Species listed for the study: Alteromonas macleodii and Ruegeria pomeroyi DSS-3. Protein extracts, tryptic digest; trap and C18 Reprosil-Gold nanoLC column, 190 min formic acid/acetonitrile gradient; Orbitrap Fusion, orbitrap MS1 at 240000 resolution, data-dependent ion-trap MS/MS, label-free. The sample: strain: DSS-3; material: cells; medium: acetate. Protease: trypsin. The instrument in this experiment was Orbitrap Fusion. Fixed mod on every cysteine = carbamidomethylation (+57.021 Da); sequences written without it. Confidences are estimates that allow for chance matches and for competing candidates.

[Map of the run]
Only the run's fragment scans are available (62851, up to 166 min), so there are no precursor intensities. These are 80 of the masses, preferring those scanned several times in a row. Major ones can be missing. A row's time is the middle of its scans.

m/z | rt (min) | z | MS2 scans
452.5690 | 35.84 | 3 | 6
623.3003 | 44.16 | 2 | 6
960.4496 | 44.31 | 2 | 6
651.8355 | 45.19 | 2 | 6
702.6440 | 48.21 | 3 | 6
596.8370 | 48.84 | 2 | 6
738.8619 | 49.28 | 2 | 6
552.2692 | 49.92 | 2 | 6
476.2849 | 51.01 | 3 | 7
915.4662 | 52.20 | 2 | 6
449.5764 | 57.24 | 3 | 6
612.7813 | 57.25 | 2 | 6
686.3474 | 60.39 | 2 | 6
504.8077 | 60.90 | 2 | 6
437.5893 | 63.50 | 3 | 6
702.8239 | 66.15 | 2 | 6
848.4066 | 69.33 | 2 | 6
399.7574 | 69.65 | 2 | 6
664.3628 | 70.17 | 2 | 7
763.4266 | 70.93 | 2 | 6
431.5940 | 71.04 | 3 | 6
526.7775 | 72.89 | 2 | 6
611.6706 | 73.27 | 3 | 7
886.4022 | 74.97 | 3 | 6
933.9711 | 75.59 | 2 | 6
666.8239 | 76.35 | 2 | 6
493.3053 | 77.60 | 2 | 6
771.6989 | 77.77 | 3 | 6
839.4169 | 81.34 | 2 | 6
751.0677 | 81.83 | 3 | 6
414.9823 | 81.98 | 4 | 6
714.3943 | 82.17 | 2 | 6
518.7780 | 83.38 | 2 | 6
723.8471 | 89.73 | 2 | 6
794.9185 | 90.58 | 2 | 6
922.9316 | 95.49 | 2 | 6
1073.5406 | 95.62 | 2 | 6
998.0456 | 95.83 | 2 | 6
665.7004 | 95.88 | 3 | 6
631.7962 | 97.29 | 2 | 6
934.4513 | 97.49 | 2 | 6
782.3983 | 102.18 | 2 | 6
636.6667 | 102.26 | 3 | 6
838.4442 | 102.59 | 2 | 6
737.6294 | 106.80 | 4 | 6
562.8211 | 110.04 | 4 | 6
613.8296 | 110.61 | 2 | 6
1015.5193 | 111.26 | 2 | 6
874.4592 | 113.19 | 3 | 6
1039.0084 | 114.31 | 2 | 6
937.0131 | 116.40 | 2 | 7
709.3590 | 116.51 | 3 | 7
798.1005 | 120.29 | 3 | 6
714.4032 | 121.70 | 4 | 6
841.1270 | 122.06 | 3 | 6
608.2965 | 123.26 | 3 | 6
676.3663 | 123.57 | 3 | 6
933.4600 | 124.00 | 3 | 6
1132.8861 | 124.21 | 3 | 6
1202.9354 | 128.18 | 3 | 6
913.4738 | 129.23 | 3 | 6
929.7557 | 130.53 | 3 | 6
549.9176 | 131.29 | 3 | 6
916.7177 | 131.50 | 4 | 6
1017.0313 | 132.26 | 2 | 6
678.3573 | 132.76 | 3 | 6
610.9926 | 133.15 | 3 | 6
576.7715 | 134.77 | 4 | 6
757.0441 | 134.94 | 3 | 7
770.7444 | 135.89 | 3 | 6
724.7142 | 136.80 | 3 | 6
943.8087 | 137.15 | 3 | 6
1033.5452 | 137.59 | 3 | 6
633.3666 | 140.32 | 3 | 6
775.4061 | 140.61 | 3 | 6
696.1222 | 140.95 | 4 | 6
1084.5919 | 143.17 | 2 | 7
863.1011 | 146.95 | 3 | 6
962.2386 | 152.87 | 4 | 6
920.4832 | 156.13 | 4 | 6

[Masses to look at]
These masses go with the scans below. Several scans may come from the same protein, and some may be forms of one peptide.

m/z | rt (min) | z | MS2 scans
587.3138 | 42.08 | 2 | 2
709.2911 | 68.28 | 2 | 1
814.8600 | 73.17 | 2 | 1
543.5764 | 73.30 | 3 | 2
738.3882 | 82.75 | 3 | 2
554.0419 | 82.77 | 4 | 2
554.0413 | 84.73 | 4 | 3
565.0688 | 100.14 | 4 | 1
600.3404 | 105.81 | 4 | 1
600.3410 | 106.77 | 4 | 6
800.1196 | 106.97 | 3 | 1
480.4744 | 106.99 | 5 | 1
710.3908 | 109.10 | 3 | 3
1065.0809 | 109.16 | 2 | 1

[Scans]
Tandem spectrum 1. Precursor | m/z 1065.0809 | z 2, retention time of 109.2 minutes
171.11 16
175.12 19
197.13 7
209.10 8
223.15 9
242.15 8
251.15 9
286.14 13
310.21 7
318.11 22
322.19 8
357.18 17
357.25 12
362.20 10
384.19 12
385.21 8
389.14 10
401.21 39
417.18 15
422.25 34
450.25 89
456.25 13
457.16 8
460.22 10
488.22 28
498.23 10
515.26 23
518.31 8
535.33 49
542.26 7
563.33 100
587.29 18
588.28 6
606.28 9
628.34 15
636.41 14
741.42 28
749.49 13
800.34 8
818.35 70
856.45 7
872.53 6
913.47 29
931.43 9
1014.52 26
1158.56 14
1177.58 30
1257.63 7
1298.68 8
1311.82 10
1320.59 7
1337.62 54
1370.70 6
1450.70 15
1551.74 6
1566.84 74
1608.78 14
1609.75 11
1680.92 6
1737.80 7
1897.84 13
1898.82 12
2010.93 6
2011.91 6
Fragment assignments: 242.15 (b3); 310.21 (internal IPV); 322.19 (internal LAH); 362.20 (y3); 422.25 (a5); 450.25 (b5); 457.16 (internal PDED); 535.33 (a6); 563.33 (b6); 606.28 (y5); 800.34 (y7-H2O); 818.35 (y7); 872.53 (b9); 931.43 (y8); 1158.56 (y11); 1257.63 (y12); 1311.82 (b14); 1370.70 (y13); 1566.84 (y15)
Proposed sequence: AGLAHIPVIVGGIIPDEDSQK [0.99]
From: Methylmalonyl-CoA mutase (SPO0368, Q5LXF8)
Likely co-fragmented peptide: VAMDAVVEQNKICEGTICYTGDILNPER, 3+, precursor 1065.84. Ions: 171.11 (b2); 175.12 (y1); 401.21 (y3); 417.18 (b4); 488.22 (b5); 515.26 (y4); 587.29 (b6); 628.34 (y5); 741.42 (y6); 856.45 (y7); 913.47 (y8); 1014.52 (y9); 1177.58 (y10); 1298.68 (b12); 1337.62 (y11); 1450.70 (y12); 1551.74 (y13); 1737.80 (y15); 1897.84 (y16); 2010.93 (y17)

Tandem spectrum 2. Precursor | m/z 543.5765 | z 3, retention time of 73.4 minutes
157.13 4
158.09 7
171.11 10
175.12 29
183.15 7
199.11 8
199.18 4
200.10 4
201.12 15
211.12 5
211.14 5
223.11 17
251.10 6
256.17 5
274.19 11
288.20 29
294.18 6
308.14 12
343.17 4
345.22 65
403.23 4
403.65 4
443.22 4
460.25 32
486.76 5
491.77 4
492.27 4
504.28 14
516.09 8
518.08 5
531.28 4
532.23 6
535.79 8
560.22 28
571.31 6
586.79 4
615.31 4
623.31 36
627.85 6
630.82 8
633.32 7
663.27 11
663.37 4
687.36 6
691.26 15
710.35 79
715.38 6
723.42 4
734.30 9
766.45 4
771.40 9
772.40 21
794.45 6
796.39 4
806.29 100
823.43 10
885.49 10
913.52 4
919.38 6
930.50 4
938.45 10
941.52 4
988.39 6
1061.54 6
Fragment assignments: 158.09 (y1-NH3); 171.11 (internal GI); 175.12 (y1); 201.12 (internal IS); 211.12 (b2-NH3); 223.11 (internal SY-CO); 251.10 (internal SY); 288.20 (y2); 343.17 (b3); 345.22 (y3); 403.65 (b7(2+)); 443.22 (y4-NH3); 460.25 (y4); 532.23 (a5); 560.22 (b5); 623.31 (y5); 663.27 (a6); 691.26 (b6); 710.35 (y6); 806.29 (b7); 823.43 (y7); 919.38 (b8); 938.45 (y8); 988.39 (b9-H2O)
Proposed sequence: ARDCGMDISYDGIR [0.99]
From: Methylmalonyl-CoA mutase (SPO0368, Q5LXF8)

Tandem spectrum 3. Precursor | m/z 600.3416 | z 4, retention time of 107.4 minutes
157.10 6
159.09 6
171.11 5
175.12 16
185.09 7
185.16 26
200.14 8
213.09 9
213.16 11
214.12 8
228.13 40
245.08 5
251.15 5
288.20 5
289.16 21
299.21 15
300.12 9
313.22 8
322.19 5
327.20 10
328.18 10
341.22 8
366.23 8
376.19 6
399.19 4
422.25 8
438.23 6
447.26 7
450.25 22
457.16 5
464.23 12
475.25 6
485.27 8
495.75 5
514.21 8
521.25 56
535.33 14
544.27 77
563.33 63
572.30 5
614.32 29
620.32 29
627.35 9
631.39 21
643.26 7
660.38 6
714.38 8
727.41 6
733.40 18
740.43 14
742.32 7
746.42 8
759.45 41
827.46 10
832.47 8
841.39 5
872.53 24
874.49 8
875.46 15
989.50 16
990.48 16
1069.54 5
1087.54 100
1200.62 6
Relative to scan 1, this peptide measures about 269.19 Da heavier. Recurring here: that scan's b5, b6 and b9. Shifted by that mass: scan 1's y3 to 631.39 (y5 here), y5 to 875.46 (y7 here), y7 to 1087.54 (y9 here), y8 to 1200.62 (y10 here).
Fragment assignments: 157.10 (internal VG); 171.11 (internal GL); 175.12 (y1); 185.09 (internal PD-CO); 185.16 (internal VI-CO); 200.14 (y3-NH3(2+)); 213.09 (internal PD); 213.16 (internal VI); 214.12 (internal VGG); 228.13 (internal GGI); 245.08 (internal DE); 251.15 (internal HI); 288.20 (y2); 322.19 (internal LAH); 327.20 (internal IVGG); 341.22 (internal GGII); 422.25 (a5); 438.23 (y7(2+)); 450.25 (b5); 457.16 (internal PDED); 495.75 (y8(2+)); 535.33 (a6); 544.27 (y9(2+)); 563.33 (b6); 631.39 (y5); 660.38 (b7); 714.38 (y13(2+)); 746.42 (y6); 759.45 (b8); 872.53 (b9); 875.46 (y7); 990.48 (y8); 1069.54 (y9-H2O); 1087.54 (y9); 1200.62 (y10)
Proposed sequence: AGLAHIPVIVGGIIPDEDSQKLR [0.99]
From: Methylmalonyl-CoA mutase (SPO0368, Q5LXF8)

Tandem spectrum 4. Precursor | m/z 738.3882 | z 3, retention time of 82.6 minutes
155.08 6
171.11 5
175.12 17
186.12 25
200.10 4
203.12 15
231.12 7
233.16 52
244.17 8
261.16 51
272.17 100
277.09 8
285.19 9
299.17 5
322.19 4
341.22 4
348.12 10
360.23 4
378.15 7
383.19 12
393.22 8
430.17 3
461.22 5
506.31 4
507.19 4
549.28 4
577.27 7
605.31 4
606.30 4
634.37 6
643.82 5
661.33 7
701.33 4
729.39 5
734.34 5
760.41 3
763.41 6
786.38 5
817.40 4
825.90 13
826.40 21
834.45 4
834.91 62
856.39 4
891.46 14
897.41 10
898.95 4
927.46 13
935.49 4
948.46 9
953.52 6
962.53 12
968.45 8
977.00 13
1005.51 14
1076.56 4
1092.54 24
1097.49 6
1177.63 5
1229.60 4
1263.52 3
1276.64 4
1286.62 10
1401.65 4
Fragment assignments: 155.08 (internal PG); 175.12 (y1); 186.12 (internal GK); 233.16 (a2); 261.16 (b2); 285.19 (internal VGK); 322.19 (y2); 360.23 (b3); 383.19 (internal PGLD); 393.22 (y3); 506.31 (y4); 577.27 (internal PGLDGH); 606.30 (y11-H2O(2+)); 634.37 (y5); 643.82 (y12(2+)); 701.33 (y13(2+)); 763.41 (y6); 786.38 (y15(2+)); 825.90 (y16-H2O(2+)); 826.40 (y16-NH3(2+)); 834.45 (y7); 834.91 (y16(2+)); 891.46 (y8); 898.95 (y17(2+)); 927.46 (y18(2+)); 977.00 (y19(2+)); 1005.51 (y9); 1092.54 (y10); 1229.60 (y11); 1286.62 (y12); 1401.65 (y13)
Proposed sequence: FLVGKPGLDGHSNGAEQIAFR [0.99]
From: Methylmalonyl-CoA mutase (SPO0368, Q5LXF8)
Likely co-fragmented peptide: LGTAATRPGQPTIGMVSLGCPK, 3+, precursor 738.06. Ions: 171.11 (b2); 244.17 (y2); 461.22 (y4); 661.33 (y6); 948.46 (y9); 953.52 (b10)

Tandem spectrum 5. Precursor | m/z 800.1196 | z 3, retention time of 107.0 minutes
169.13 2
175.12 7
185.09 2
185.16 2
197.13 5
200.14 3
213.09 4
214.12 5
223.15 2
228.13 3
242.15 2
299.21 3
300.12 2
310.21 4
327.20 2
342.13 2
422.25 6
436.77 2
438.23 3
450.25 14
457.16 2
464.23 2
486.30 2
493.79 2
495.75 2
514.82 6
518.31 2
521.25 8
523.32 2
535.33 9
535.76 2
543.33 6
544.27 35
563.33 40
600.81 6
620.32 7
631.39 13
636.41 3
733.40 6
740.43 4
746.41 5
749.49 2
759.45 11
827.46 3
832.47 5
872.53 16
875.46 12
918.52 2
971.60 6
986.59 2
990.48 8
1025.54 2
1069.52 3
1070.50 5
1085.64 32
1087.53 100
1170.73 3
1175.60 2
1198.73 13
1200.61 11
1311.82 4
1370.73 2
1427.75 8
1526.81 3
The same neutral mass as scan 3, at another charge and at about the same time. Shared peaks include scan 3's y5, y6, y7, y7(2+), y8, y8(2+), y9 and y9(2+).
Fragment assignments: 169.13 (internal PV-CO); 175.12 (y1); 185.09 (internal PD-CO); 197.13 (internal PV); 200.14 (y3-NH3(2+)); 213.09 (internal PD); 214.12 (internal VGG); 228.13 (internal GGI); 242.15 (b3); 310.21 (internal IPV); 327.20 (internal IVGG); 342.13 (internal PDE); 422.25 (a5); 436.77 (b9(2+)); 438.23 (y7(2+)); 450.25 (b5); 457.16 (internal PDED); 486.30 (b10(2+)); 495.75 (y8(2+)); 514.82 (b11(2+)); 523.32 (internal PVIVGG); 535.33 (a6); 543.33 (b12(2+)); 544.27 (y9(2+)); 563.33 (b6); 600.81 (y10(2+)); 631.39 (y5); 746.41 (y6); 759.45 (b8); 872.53 (b9); 875.46 (y7); 918.52 (y17(2+)); 971.60 (b10); 990.48 (y8); 1069.52 (y9-H2O); 1070.50 (y9-NH3); 1085.64 (b12); 1087.53 (y9); 1170.73 (a13); 1198.73 (b13); 1311.82 (b14); 1370.73 (y12); 1427.75 (y13); 1526.81 (y14)
Proposed sequence: AGLAHIPVIVGGIIPDEDSQKLR [0.99]
From: Methylmalonyl-CoA mutase (SPO0368, Q5LXF8)

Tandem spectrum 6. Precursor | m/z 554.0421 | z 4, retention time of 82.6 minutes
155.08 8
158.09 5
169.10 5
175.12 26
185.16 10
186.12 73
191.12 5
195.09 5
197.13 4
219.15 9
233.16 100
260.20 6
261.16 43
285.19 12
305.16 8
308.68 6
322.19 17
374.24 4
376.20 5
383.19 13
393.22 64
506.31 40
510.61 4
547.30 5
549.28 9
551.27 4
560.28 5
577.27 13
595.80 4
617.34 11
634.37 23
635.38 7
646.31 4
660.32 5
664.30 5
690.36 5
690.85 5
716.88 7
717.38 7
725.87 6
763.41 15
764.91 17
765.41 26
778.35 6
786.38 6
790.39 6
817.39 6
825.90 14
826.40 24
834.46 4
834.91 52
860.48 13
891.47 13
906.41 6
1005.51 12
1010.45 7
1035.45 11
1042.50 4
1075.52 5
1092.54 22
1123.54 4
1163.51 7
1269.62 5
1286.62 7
Same neutral mass as scan 4, at another charge and at about the same time. Recurring here: scan 4's y5, y6, y8, y9, y10, y12, y15(2+) and y16(2+).
Fragment assignments: 155.08 (internal PG); 158.09 (y1-NH3); 175.12 (y1); 186.12 (internal GK); 195.09 (internal GH); 233.16 (a2); 261.16 (b2); 285.19 (internal VGK); 305.16 (y2-NH3); 322.19 (y2); 376.20 (y3-NH3); 383.19 (internal PGLD); 393.22 (y3); 506.31 (y4); 577.27 (internal PGLDGH); 617.34 (y5-NH3); 634.37 (y5); 690.36 (b14(2+)); 690.85 (b14(2+)+i); 725.87 (b15(2+)); 763.41 (y6); 786.38 (y15(2+)); 790.39 (b16(2+)); 825.90 (y16-H2O(2+)); 826.40 (y16-NH3(2+)); 834.91 (y16(2+)); 891.47 (y8); 1005.51 (y9); 1075.52 (y10-NH3); 1092.54 (y10); 1286.62 (y12)
Proposed sequence: FLVGKPGLDGHSNGAEQIAFR [0.99]
From: Methylmalonyl-CoA mutase (SPO0368, Q5LXF8)

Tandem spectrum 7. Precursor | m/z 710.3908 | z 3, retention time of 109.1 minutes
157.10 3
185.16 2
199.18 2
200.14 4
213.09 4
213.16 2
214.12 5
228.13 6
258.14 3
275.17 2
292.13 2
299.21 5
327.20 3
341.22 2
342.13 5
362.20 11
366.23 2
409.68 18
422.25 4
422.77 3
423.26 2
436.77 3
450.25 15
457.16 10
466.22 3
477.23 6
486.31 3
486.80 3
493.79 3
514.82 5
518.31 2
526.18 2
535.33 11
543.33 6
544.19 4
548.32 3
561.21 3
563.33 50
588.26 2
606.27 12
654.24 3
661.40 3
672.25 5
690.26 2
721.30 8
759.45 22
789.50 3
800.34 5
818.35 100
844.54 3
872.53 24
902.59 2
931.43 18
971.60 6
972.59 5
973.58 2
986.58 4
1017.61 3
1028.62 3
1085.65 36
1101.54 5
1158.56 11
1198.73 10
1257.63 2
The same neutral mass as scan 1, at another charge and at about the same time. Shared peaks include that scan's b6, b9, y3, y5, y7, y8, y11 and y12.
Fragment assignments: 157.10 (internal VG); 185.16 (internal VI-CO); 213.09 (internal PD); 213.16 (internal VI); 214.12 (internal VGG); 228.13 (internal GGI); 258.14 (y2-NH3); 275.17 (y2); 327.20 (internal IVGG); 341.22 (internal GGII); 342.13 (internal PDE); 362.20 (y3); 409.68 (y7(2+)); 422.25 (a5); 436.77 (b9(2+)); 450.25 (b5); 457.16 (internal PDED); 466.22 (y8(2+)); 477.23 (y4); 486.31 (b10(2+)); 514.82 (b11(2+)); 535.33 (a6); 543.33 (b12(2+)); 544.19 (internal PDEDS); 563.33 (b6); 588.26 (y5-H2O); 606.27 (y5); 672.25 (internal PDEDSQ); 721.30 (y6); 759.45 (b8); 800.34 (y7-H2O); 818.35 (y7); 844.54 (a9); 872.53 (b9); 931.43 (y8); 971.60 (b10); 1028.62 (b11); 1085.65 (b12); 1101.54 (y10); 1158.56 (y11); 1198.73 (b13); 1257.63 (y12)
Proposed sequence: AGLAHIPVIVGGIIPDEDSQK [0.99]
From: Methylmalonyl-CoA mutase (SPO0368, Q5LXF8)

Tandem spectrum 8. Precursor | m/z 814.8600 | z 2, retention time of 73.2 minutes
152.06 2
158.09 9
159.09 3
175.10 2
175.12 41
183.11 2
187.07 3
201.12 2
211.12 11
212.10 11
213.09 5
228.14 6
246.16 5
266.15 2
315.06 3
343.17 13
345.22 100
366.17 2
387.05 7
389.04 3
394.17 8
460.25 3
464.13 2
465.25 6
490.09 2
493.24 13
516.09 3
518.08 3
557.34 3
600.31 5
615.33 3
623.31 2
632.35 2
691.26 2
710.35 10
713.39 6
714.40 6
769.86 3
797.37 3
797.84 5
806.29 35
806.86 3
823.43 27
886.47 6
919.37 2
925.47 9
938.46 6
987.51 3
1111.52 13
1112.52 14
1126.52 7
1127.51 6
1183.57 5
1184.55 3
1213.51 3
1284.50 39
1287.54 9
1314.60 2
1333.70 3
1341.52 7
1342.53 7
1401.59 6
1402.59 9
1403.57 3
Same neutral mass as scan 2, at another charge and at about the same time. Recurring here: that scan's b8, y1, y3, y4, y5, y6, y7 and y8.
Fragment assignments: 158.09 (y1-NH3); 175.12 (y1); 183.11 (internal IS-H2O); 201.12 (internal IS); 211.12 (b2-NH3); 228.14 (b2); 343.17 (b3); 345.22 (y3); 460.25 (y4); 464.13 (internal DCGM); 623.31 (y5); 691.26 (b6); 710.35 (y6); 806.29 (b7); 823.43 (y7); 919.37 (b8); 938.46 (y8); 1126.52 (y10); 1284.50 (b11); 1341.52 (b12); 1342.53 (b12+i); 1401.59 (y12); 1402.59 (y12+i)
Proposed sequence: ARDCGMDISYDGIR [0.99]
From: Methylmalonyl-CoA mutase (SPO0368, Q5LXF8)

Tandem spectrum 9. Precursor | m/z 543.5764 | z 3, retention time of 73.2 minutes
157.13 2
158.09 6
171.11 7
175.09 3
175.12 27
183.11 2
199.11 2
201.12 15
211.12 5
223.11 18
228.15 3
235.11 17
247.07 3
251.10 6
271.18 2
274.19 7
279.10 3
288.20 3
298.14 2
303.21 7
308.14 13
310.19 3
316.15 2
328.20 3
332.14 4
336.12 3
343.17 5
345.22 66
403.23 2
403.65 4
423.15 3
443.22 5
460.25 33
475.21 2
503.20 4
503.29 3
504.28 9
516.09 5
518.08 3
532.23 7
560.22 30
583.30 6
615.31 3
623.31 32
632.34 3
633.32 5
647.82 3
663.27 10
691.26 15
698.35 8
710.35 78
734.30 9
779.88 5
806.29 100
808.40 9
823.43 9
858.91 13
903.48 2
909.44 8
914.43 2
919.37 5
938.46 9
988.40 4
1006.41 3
Same precursor as scan 2 and at about the same time. Recurring here: that scan's y1, y2, y3, y4, y5, y6, y7 and y8.
Fragment assignments: 158.09 (y1-NH3); 171.11 (internal GI); 175.12 (y1); 183.11 (internal IS-H2O); 201.12 (internal IS); 211.12 (b2-NH3); 223.11 (internal SY-CO); 228.15 (b2); 247.07 (internal MD); 251.10 (internal SY); 271.18 (y2-NH3); 279.10 (internal YD); 288.20 (y2); 298.14 (internal DIS-H2O); 316.15 (internal DIS); 328.20 (y3-NH3); 336.12 (internal YDG); 343.17 (b3); 345.22 (y3); 403.65 (b7(2+)); 423.15 (internal SYDG); 443.22 (y4-NH3); 460.25 (y4); 475.21 (a4); 503.20 (b4); 532.23 (a5); 560.22 (b5); 623.31 (y5); 663.27 (a6); 691.26 (b6); 710.35 (y6); 806.29 (b7); 823.43 (y7); 919.37 (b8); 938.46 (y8); 988.40 (b9-H2O); 1006.41 (b9)
Proposed sequence: ARDCGMDISYDGIR [0.99]
From: Methylmalonyl-CoA mutase (SPO0368, Q5LXF8)

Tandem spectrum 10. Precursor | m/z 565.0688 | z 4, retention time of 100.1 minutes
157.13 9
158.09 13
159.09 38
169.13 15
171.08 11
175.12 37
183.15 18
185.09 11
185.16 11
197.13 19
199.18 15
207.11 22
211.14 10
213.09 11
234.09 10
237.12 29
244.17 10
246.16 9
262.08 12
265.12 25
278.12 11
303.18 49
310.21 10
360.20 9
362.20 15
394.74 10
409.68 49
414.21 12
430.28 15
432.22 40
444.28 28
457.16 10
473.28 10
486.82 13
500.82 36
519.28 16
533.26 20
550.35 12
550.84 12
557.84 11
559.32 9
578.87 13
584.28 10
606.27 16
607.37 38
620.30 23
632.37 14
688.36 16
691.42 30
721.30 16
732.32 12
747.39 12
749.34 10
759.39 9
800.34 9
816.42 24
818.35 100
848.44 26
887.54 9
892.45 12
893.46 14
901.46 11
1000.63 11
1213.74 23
Compared with scan 7, this peptide measures about 128.10 Da heavier. The peaks in common include that scan's y3, y5, y6, y7 and y7(2+). Shifted by that mass, divided by the ion's charge: that scan's b6 to 691.42 (b7 here), b8 to 887.54 (b9 here), b9 to 1000.63 (b10 here), b9(2+) to 500.82 (b10(2+) here), b10(2+) to 550.35 (b11(2+) here).
Fragment assignments: 310.21 (internal IPV); 362.20 (y3); 394.74 (b8(2+)); 409.68 (y7(2+)); 444.28 (b9(2+)); 457.16 (internal PDED); 500.82 (b10(2+)); 550.35 (b11(2+)); 578.87 (b12(2+)); 606.27 (y5); 607.37 (b13(2+)); 691.42 (b7); 721.30 (y6); 800.34 (y7-H2O); 818.35 (y7); 887.54 (b9); 1000.63 (b10); 1213.74 (b13)
Proposed sequence: KAGLAHIPVIVGGIIPDEDSQK [0.99]
From: Methylmalonyl-CoA mutase (SPO0368, Q5LXF8)

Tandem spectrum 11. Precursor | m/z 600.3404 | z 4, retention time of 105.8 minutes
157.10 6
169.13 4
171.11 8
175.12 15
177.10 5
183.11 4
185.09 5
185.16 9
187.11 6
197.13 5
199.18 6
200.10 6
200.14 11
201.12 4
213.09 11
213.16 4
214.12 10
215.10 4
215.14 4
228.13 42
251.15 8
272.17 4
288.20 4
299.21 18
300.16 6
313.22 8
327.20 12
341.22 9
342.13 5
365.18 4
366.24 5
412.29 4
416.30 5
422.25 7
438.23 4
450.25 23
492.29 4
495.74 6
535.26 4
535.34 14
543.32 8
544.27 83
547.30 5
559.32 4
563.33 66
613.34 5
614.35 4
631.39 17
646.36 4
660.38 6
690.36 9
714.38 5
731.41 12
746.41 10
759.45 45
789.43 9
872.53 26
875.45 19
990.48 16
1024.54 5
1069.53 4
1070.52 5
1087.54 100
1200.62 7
The same neutral mass as scan 5, in a different charge state. Recurring here: scan 5's y5, y6, y7, y7(2+), y8, y8(2+), y9 and y9(2+).
Fragment assignments: 157.10 (internal VG); 169.13 (internal PV-CO); 175.12 (y1); 185.09 (internal PD-CO); 185.16 (internal VI-CO); 197.13 (internal PV); 200.14 (y3-NH3(2+)); 213.09 (internal PD); 213.16 (internal VI); 214.12 (internal VGG); 228.13 (internal GGI); 251.15 (internal HI); 288.20 (y2); 327.20 (internal IVGG); 341.22 (internal GGII); 342.13 (internal PDE); 416.30 (y3); 422.25 (a5); 438.23 (y7(2+)); 450.25 (b5); 495.74 (y8(2+)); 535.26 (y9-H2O(2+)); 535.34 (a6); 543.32 (b12(2+)); 544.27 (y9(2+)); 547.30 (y15(3+)); 563.33 (b6); 631.39 (y5); 660.38 (b7); 714.38 (y13(2+)); 746.41 (y6); 759.45 (b8); 872.53 (b9); 875.45 (y7); 990.48 (y8); 1069.53 (y9-H2O); 1070.52 (y9-H2O+i); 1087.54 (y9); 1200.62 (y10)
Proposed sequence: AGLAHIPVIVGGIIPDEDSQKLR [0.99]
From: Methylmalonyl-CoA mutase (SPO0368, Q5LXF8)
Likely co-fragmented peptide: IGEIVMEALAR, 2+, precursor 601.33. Ions: 171.11 (b2); 300.16 (b3); 559.32 (y5); 690.36 (y6); 789.43 (y7)

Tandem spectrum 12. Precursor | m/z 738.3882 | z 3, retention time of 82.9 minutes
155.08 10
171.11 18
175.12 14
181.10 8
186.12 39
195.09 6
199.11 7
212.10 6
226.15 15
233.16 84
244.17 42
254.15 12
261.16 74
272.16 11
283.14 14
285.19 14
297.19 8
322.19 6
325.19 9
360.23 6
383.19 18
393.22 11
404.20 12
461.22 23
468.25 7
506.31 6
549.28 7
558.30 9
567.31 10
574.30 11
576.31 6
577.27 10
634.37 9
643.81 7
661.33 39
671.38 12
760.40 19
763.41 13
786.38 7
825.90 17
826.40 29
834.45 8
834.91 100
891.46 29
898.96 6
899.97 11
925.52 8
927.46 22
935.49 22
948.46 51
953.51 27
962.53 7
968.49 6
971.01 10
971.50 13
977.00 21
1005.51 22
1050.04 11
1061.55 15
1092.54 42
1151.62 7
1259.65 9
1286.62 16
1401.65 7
Same precursor as scan 4 and at about the same time. Recurring here: that scan's y12, y12(2+), y13, y15(2+), y16(2+), y17(2+), y18(2+) and y19(2+).
Fragment assignments: 155.08 (internal PG); 175.12 (y1); 186.12 (internal GK); 195.09 (internal GH); 226.15 (internal KP); 233.16 (a2); 261.16 (b2); 285.19 (internal VGK); 322.19 (y2); 360.23 (b3); 383.19 (internal PGLD); 393.22 (y3); 506.31 (y4); 577.27 (internal PGLDGH); 634.37 (y5); 643.81 (y12(2+)); 763.41 (y6); 786.38 (y15(2+)); 825.90 (y16-H2O(2+)); 826.40 (y16-NH3(2+)); 834.45 (y7); 834.91 (y16(2+)); 891.46 (y8); 898.96 (y17(2+)); 927.46 (y18(2+)); 968.49 (y19-NH3(2+)); 977.00 (y19(2+)); 1005.51 (y9); 1092.54 (y10); 1286.62 (y12); 1401.65 (y13)
Proposed sequence: FLVGKPGLDGHSNGAEQIAFR [0.99]
From: Methylmalonyl-CoA mutase (SPO0368, Q5LXF8)
Likely co-fragmented peptide: LGTAATRPGQPTIGMVSLGCPK, 3+, precursor 738.06. Ions: 171.11 (b2); 244.17 (y2); 272.16 (b3); 404.20 (y3); 461.22 (y4); 574.30 (y5); 661.33 (y6); 671.38 (b7); 760.40 (y7); 948.46 (y9); 953.51 (b10); 1061.55 (y10); 1151.62 (b12); 1259.65 (y12)

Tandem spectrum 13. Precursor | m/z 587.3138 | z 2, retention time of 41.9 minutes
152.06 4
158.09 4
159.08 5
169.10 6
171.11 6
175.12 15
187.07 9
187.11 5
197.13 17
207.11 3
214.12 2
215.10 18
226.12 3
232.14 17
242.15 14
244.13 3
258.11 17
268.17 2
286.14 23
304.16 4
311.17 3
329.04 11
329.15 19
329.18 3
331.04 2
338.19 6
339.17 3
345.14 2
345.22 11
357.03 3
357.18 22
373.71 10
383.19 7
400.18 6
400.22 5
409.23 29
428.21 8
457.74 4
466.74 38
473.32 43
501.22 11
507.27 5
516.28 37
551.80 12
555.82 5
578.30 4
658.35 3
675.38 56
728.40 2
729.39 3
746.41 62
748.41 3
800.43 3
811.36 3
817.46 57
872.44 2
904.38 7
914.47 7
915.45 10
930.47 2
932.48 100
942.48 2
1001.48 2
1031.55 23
Fragment assignments: 158.09 (y1-NH3); 159.08 (internal AS); 171.11 (internal AV); 175.12 (y1); 187.07 (internal DA); 187.11 (internal VD-CO); 215.10 (internal VD); 232.14 (y2); 242.15 (b3); 244.13 (internal DK); 258.11 (internal DAA); 286.14 (internal AVD); 329.18 (a4); 338.19 (y6(2+)); 339.17 (b4-H2O); 345.14 (internal DAAS); 345.22 (y3); 357.18 (b4); 373.71 (y7(2+)); 400.22 (y8-H2O(2+)); 409.23 (y8(2+)); 428.21 (b5); 457.74 (y9-H2O(2+)); 466.74 (y9(2+)); 473.32 (y4); 507.27 (y10-H2O(2+)); 516.28 (y10(2+)); 551.80 (y11(2+)); 578.30 (precursor-H2O(2+)); 658.35 (y6-NH3); 675.38 (y6); 728.40 (y7-H2O); 729.39 (y7-NH3); 746.41 (y7); 800.43 (y8-NH3); 817.46 (y8); 914.47 (y9-H2O); 915.45 (y9-NH3); 932.48 (y9); 942.48 (b10); 1031.55 (y10)
Proposed sequence: AAVDAASDKLGR [0.99]
From: Methylmalonyl-CoA mutase (SPO0368, Q5LXF8)

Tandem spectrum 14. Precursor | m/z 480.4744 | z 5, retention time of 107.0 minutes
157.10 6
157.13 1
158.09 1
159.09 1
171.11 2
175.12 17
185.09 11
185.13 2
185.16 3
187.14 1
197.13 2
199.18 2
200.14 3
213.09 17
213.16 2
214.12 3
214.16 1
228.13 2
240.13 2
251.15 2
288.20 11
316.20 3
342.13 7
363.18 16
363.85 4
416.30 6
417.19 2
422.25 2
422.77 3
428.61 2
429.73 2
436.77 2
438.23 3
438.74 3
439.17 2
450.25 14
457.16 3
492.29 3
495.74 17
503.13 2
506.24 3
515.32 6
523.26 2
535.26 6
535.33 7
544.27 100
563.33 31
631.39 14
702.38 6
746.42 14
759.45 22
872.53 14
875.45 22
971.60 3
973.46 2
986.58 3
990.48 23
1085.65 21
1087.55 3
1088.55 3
Same neutral mass as scan 5, at another charge and at about the same time. The peaks in common include that scan's y5, y6, y7, y7(2+), y8, y8(2+), y9 and y9(2+).
Fragment assignments: 157.10 (internal VG); 157.13 (internal LA-CO); 158.09 (y1-NH3); 171.11 (internal GL); 175.12 (y1); 185.09 (internal PD-CO); 185.13 (internal LA); 185.16 (internal VI-CO); 197.13 (internal PV); 200.14 (y3-NH3(2+)); 213.09 (internal PD); 213.16 (internal VI); 214.12 (internal VGG); 214.16 (a3); 228.13 (internal GGI); 251.15 (internal HI); 288.20 (y2); 316.20 (y5(2+)); 342.13 (internal PDE); 363.18 (y9(3+)); 416.30 (y3); 436.77 (b9(2+)); 438.23 (y7(2+)); 450.25 (b5); 457.16 (internal PDED); 495.74 (y8(2+)); 535.26 (y9-H2O(2+)); 535.33 (a6); 544.27 (y9(2+)); 563.33 (b6); 631.39 (y5); 746.42 (y6); 759.45 (b8); 872.53 (b9); 875.45 (y7); 971.60 (b10); 973.46 (y8-NH3); 990.48 (y8); 1085.65 (b12); 1087.55 (y9); 1088.55 (y9+i)
Proposed sequence: AGLAHIPVIVGGIIPDEDSQKLR [0.99]
From: Methylmalonyl-CoA mutase (SPO0368, Q5LXF8)

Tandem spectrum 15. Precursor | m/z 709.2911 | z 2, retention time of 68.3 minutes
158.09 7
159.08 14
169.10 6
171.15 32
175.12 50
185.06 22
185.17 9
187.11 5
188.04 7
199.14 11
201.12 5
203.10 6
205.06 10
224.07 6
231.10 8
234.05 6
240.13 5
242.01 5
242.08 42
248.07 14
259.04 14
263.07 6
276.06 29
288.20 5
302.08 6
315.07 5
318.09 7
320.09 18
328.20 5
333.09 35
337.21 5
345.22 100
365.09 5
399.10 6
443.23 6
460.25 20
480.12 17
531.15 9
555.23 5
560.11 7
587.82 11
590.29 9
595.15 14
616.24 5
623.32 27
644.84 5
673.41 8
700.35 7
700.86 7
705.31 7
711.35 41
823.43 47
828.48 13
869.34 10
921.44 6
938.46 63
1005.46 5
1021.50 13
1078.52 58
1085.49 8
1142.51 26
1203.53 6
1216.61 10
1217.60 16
Relative to scan 8, this peptide measures about 211.14 Da lighter. Shared peaks include scan 8's y1, y3, y4, y5, y7 and y8. Shifted by that mass: that scan's b6 to 480.12 (b4 here), b7 to 595.15 (b5 here).
Fragment assignments: 158.09 (y1-NH3); 175.12 (y1); 201.12 (internal IS); 205.06 (internal GM[Oxidation]); 248.07 (a2); 263.07 (internal M[Oxidation]D); 276.06 (b2); 288.20 (y2); 315.07 (b3-H2O); 320.09 (internal GM[Oxidation]D); 328.20 (y3-NH3); 333.09 (b3); 345.22 (y3); 365.09 (internal CGM[Oxidation]); 443.23 (y4-NH3); 460.25 (y4); 480.12 (b4); 531.15 (b5-CH4SO); 595.15 (b5); 623.32 (y5); 823.43 (y7); 938.46 (y8); 1021.50 (y9-CH4SO); 1078.52 (y10-CH4SO); 1085.49 (y9); 1142.51 (y10)
Proposed sequence: DCGM[Oxidation]DISYDGIR [0.99]
From: Methylmalonyl-CoA mutase (SPO0368, Q5LXF8)

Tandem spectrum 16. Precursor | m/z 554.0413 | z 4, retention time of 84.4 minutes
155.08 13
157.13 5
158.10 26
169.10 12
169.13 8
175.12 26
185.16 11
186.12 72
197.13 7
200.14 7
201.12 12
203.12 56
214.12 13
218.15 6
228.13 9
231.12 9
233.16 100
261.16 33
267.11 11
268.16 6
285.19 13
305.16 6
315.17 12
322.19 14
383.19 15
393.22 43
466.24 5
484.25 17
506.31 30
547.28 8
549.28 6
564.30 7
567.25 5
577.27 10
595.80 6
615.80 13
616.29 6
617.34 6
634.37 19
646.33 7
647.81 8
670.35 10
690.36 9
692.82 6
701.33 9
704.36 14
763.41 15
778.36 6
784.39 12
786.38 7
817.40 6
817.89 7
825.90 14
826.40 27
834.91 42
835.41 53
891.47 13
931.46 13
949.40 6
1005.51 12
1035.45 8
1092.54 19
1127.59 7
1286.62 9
Same precursor as scan 6, but 2 min later. Shared peaks include that scan's y5, y6, y8, y9, y10, y12, y15(2+) and y16(2+).
Fragment assignments: 155.08 (internal PG); 175.12 (y1); 186.12 (internal GK); 233.16 (a2); 261.16 (b2); 268.16 (internal PGL); 285.19 (internal VGK); 305.16 (y2-NH3); 322.19 (y2); 383.19 (internal PGLD); 393.22 (y3); 484.25 (b15(3+)); 506.31 (y4); 577.27 (internal PGLDGH); 617.34 (y5-NH3); 634.37 (y5); 690.36 (b14(2+)); 692.82 (y13-NH3(2+)); 701.33 (y13(2+)); 763.41 (y6); 786.38 (y15(2+)); 825.90 (y16-H2O(2+)); 826.40 (y16-NH3(2+)); 834.91 (y16(2+)); 835.41 (y16(2+)+i); 891.47 (y8); 1005.51 (y9); 1092.54 (y10); 1286.62 (y12)
Proposed sequence: FLVGKPGLDGHSNGAEQIAFR [0.99]
From: Methylmalonyl-CoA mutase (SPO0368, Q5LXF8)

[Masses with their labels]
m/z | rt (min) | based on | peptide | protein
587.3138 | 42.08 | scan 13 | AAVDAASDKLGR | Methylmalonyl-CoA mutase (Q5LXF8)
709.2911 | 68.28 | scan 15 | DCGM[Oxidation]DISYDGIR | Methylmalonyl-CoA mutase (Q5LXF8)
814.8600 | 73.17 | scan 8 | ARDCGMDISYDGIR | Methylmalonyl-CoA mutase (Q5LXF8)
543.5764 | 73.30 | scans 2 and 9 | ARDCGMDISYDGIR | Methylmalonyl-CoA mutase (Q5LXF8)
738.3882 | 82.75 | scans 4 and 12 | FLVGKPGLDGHSNGAEQIAFR | Methylmalonyl-CoA mutase (Q5LXF8)
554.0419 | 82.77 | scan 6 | FLVGKPGLDGHSNGAEQIAFR | Methylmalonyl-CoA mutase (Q5LXF8)
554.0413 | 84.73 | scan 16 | FLVGKPGLDGHSNGAEQIAFR | Methylmalonyl-CoA mutase (Q5LXF8)
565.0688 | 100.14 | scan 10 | KAGLAHIPVIVGGIIPDEDSQK | Methylmalonyl-CoA mutase (Q5LXF8)
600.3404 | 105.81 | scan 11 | AGLAHIPVIVGGIIPDEDSQKLR | Methylmalonyl-CoA mutase (Q5LXF8)
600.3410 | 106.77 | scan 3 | AGLAHIPVIVGGIIPDEDSQKLR | Methylmalonyl-CoA mutase (Q5LXF8)
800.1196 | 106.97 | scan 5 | AGLAHIPVIVGGIIPDEDSQKLR | Methylmalonyl-CoA mutase (Q5LXF8)
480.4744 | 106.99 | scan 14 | AGLAHIPVIVGGIIPDEDSQKLR | Methylmalonyl-CoA mutase (Q5LXF8)
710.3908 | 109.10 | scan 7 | AGLAHIPVIVGGIIPDEDSQK | Methylmalonyl-CoA mutase (Q5LXF8)
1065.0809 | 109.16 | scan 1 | AGLAHIPVIVGGIIPDEDSQK | Methylmalonyl-CoA mutase (Q5LXF8)

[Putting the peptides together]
- Scans 1, 2, 3, 4, 5, 6, 7, 8, 9, 10, 11, 12, 13, 14, 15 and 16: 7 peptides of Methylmalonyl-CoA mutase (SPO0368, Q5LXF8). These scans cover residues 520-531, 535-569 and 609-632 of its 666 residues.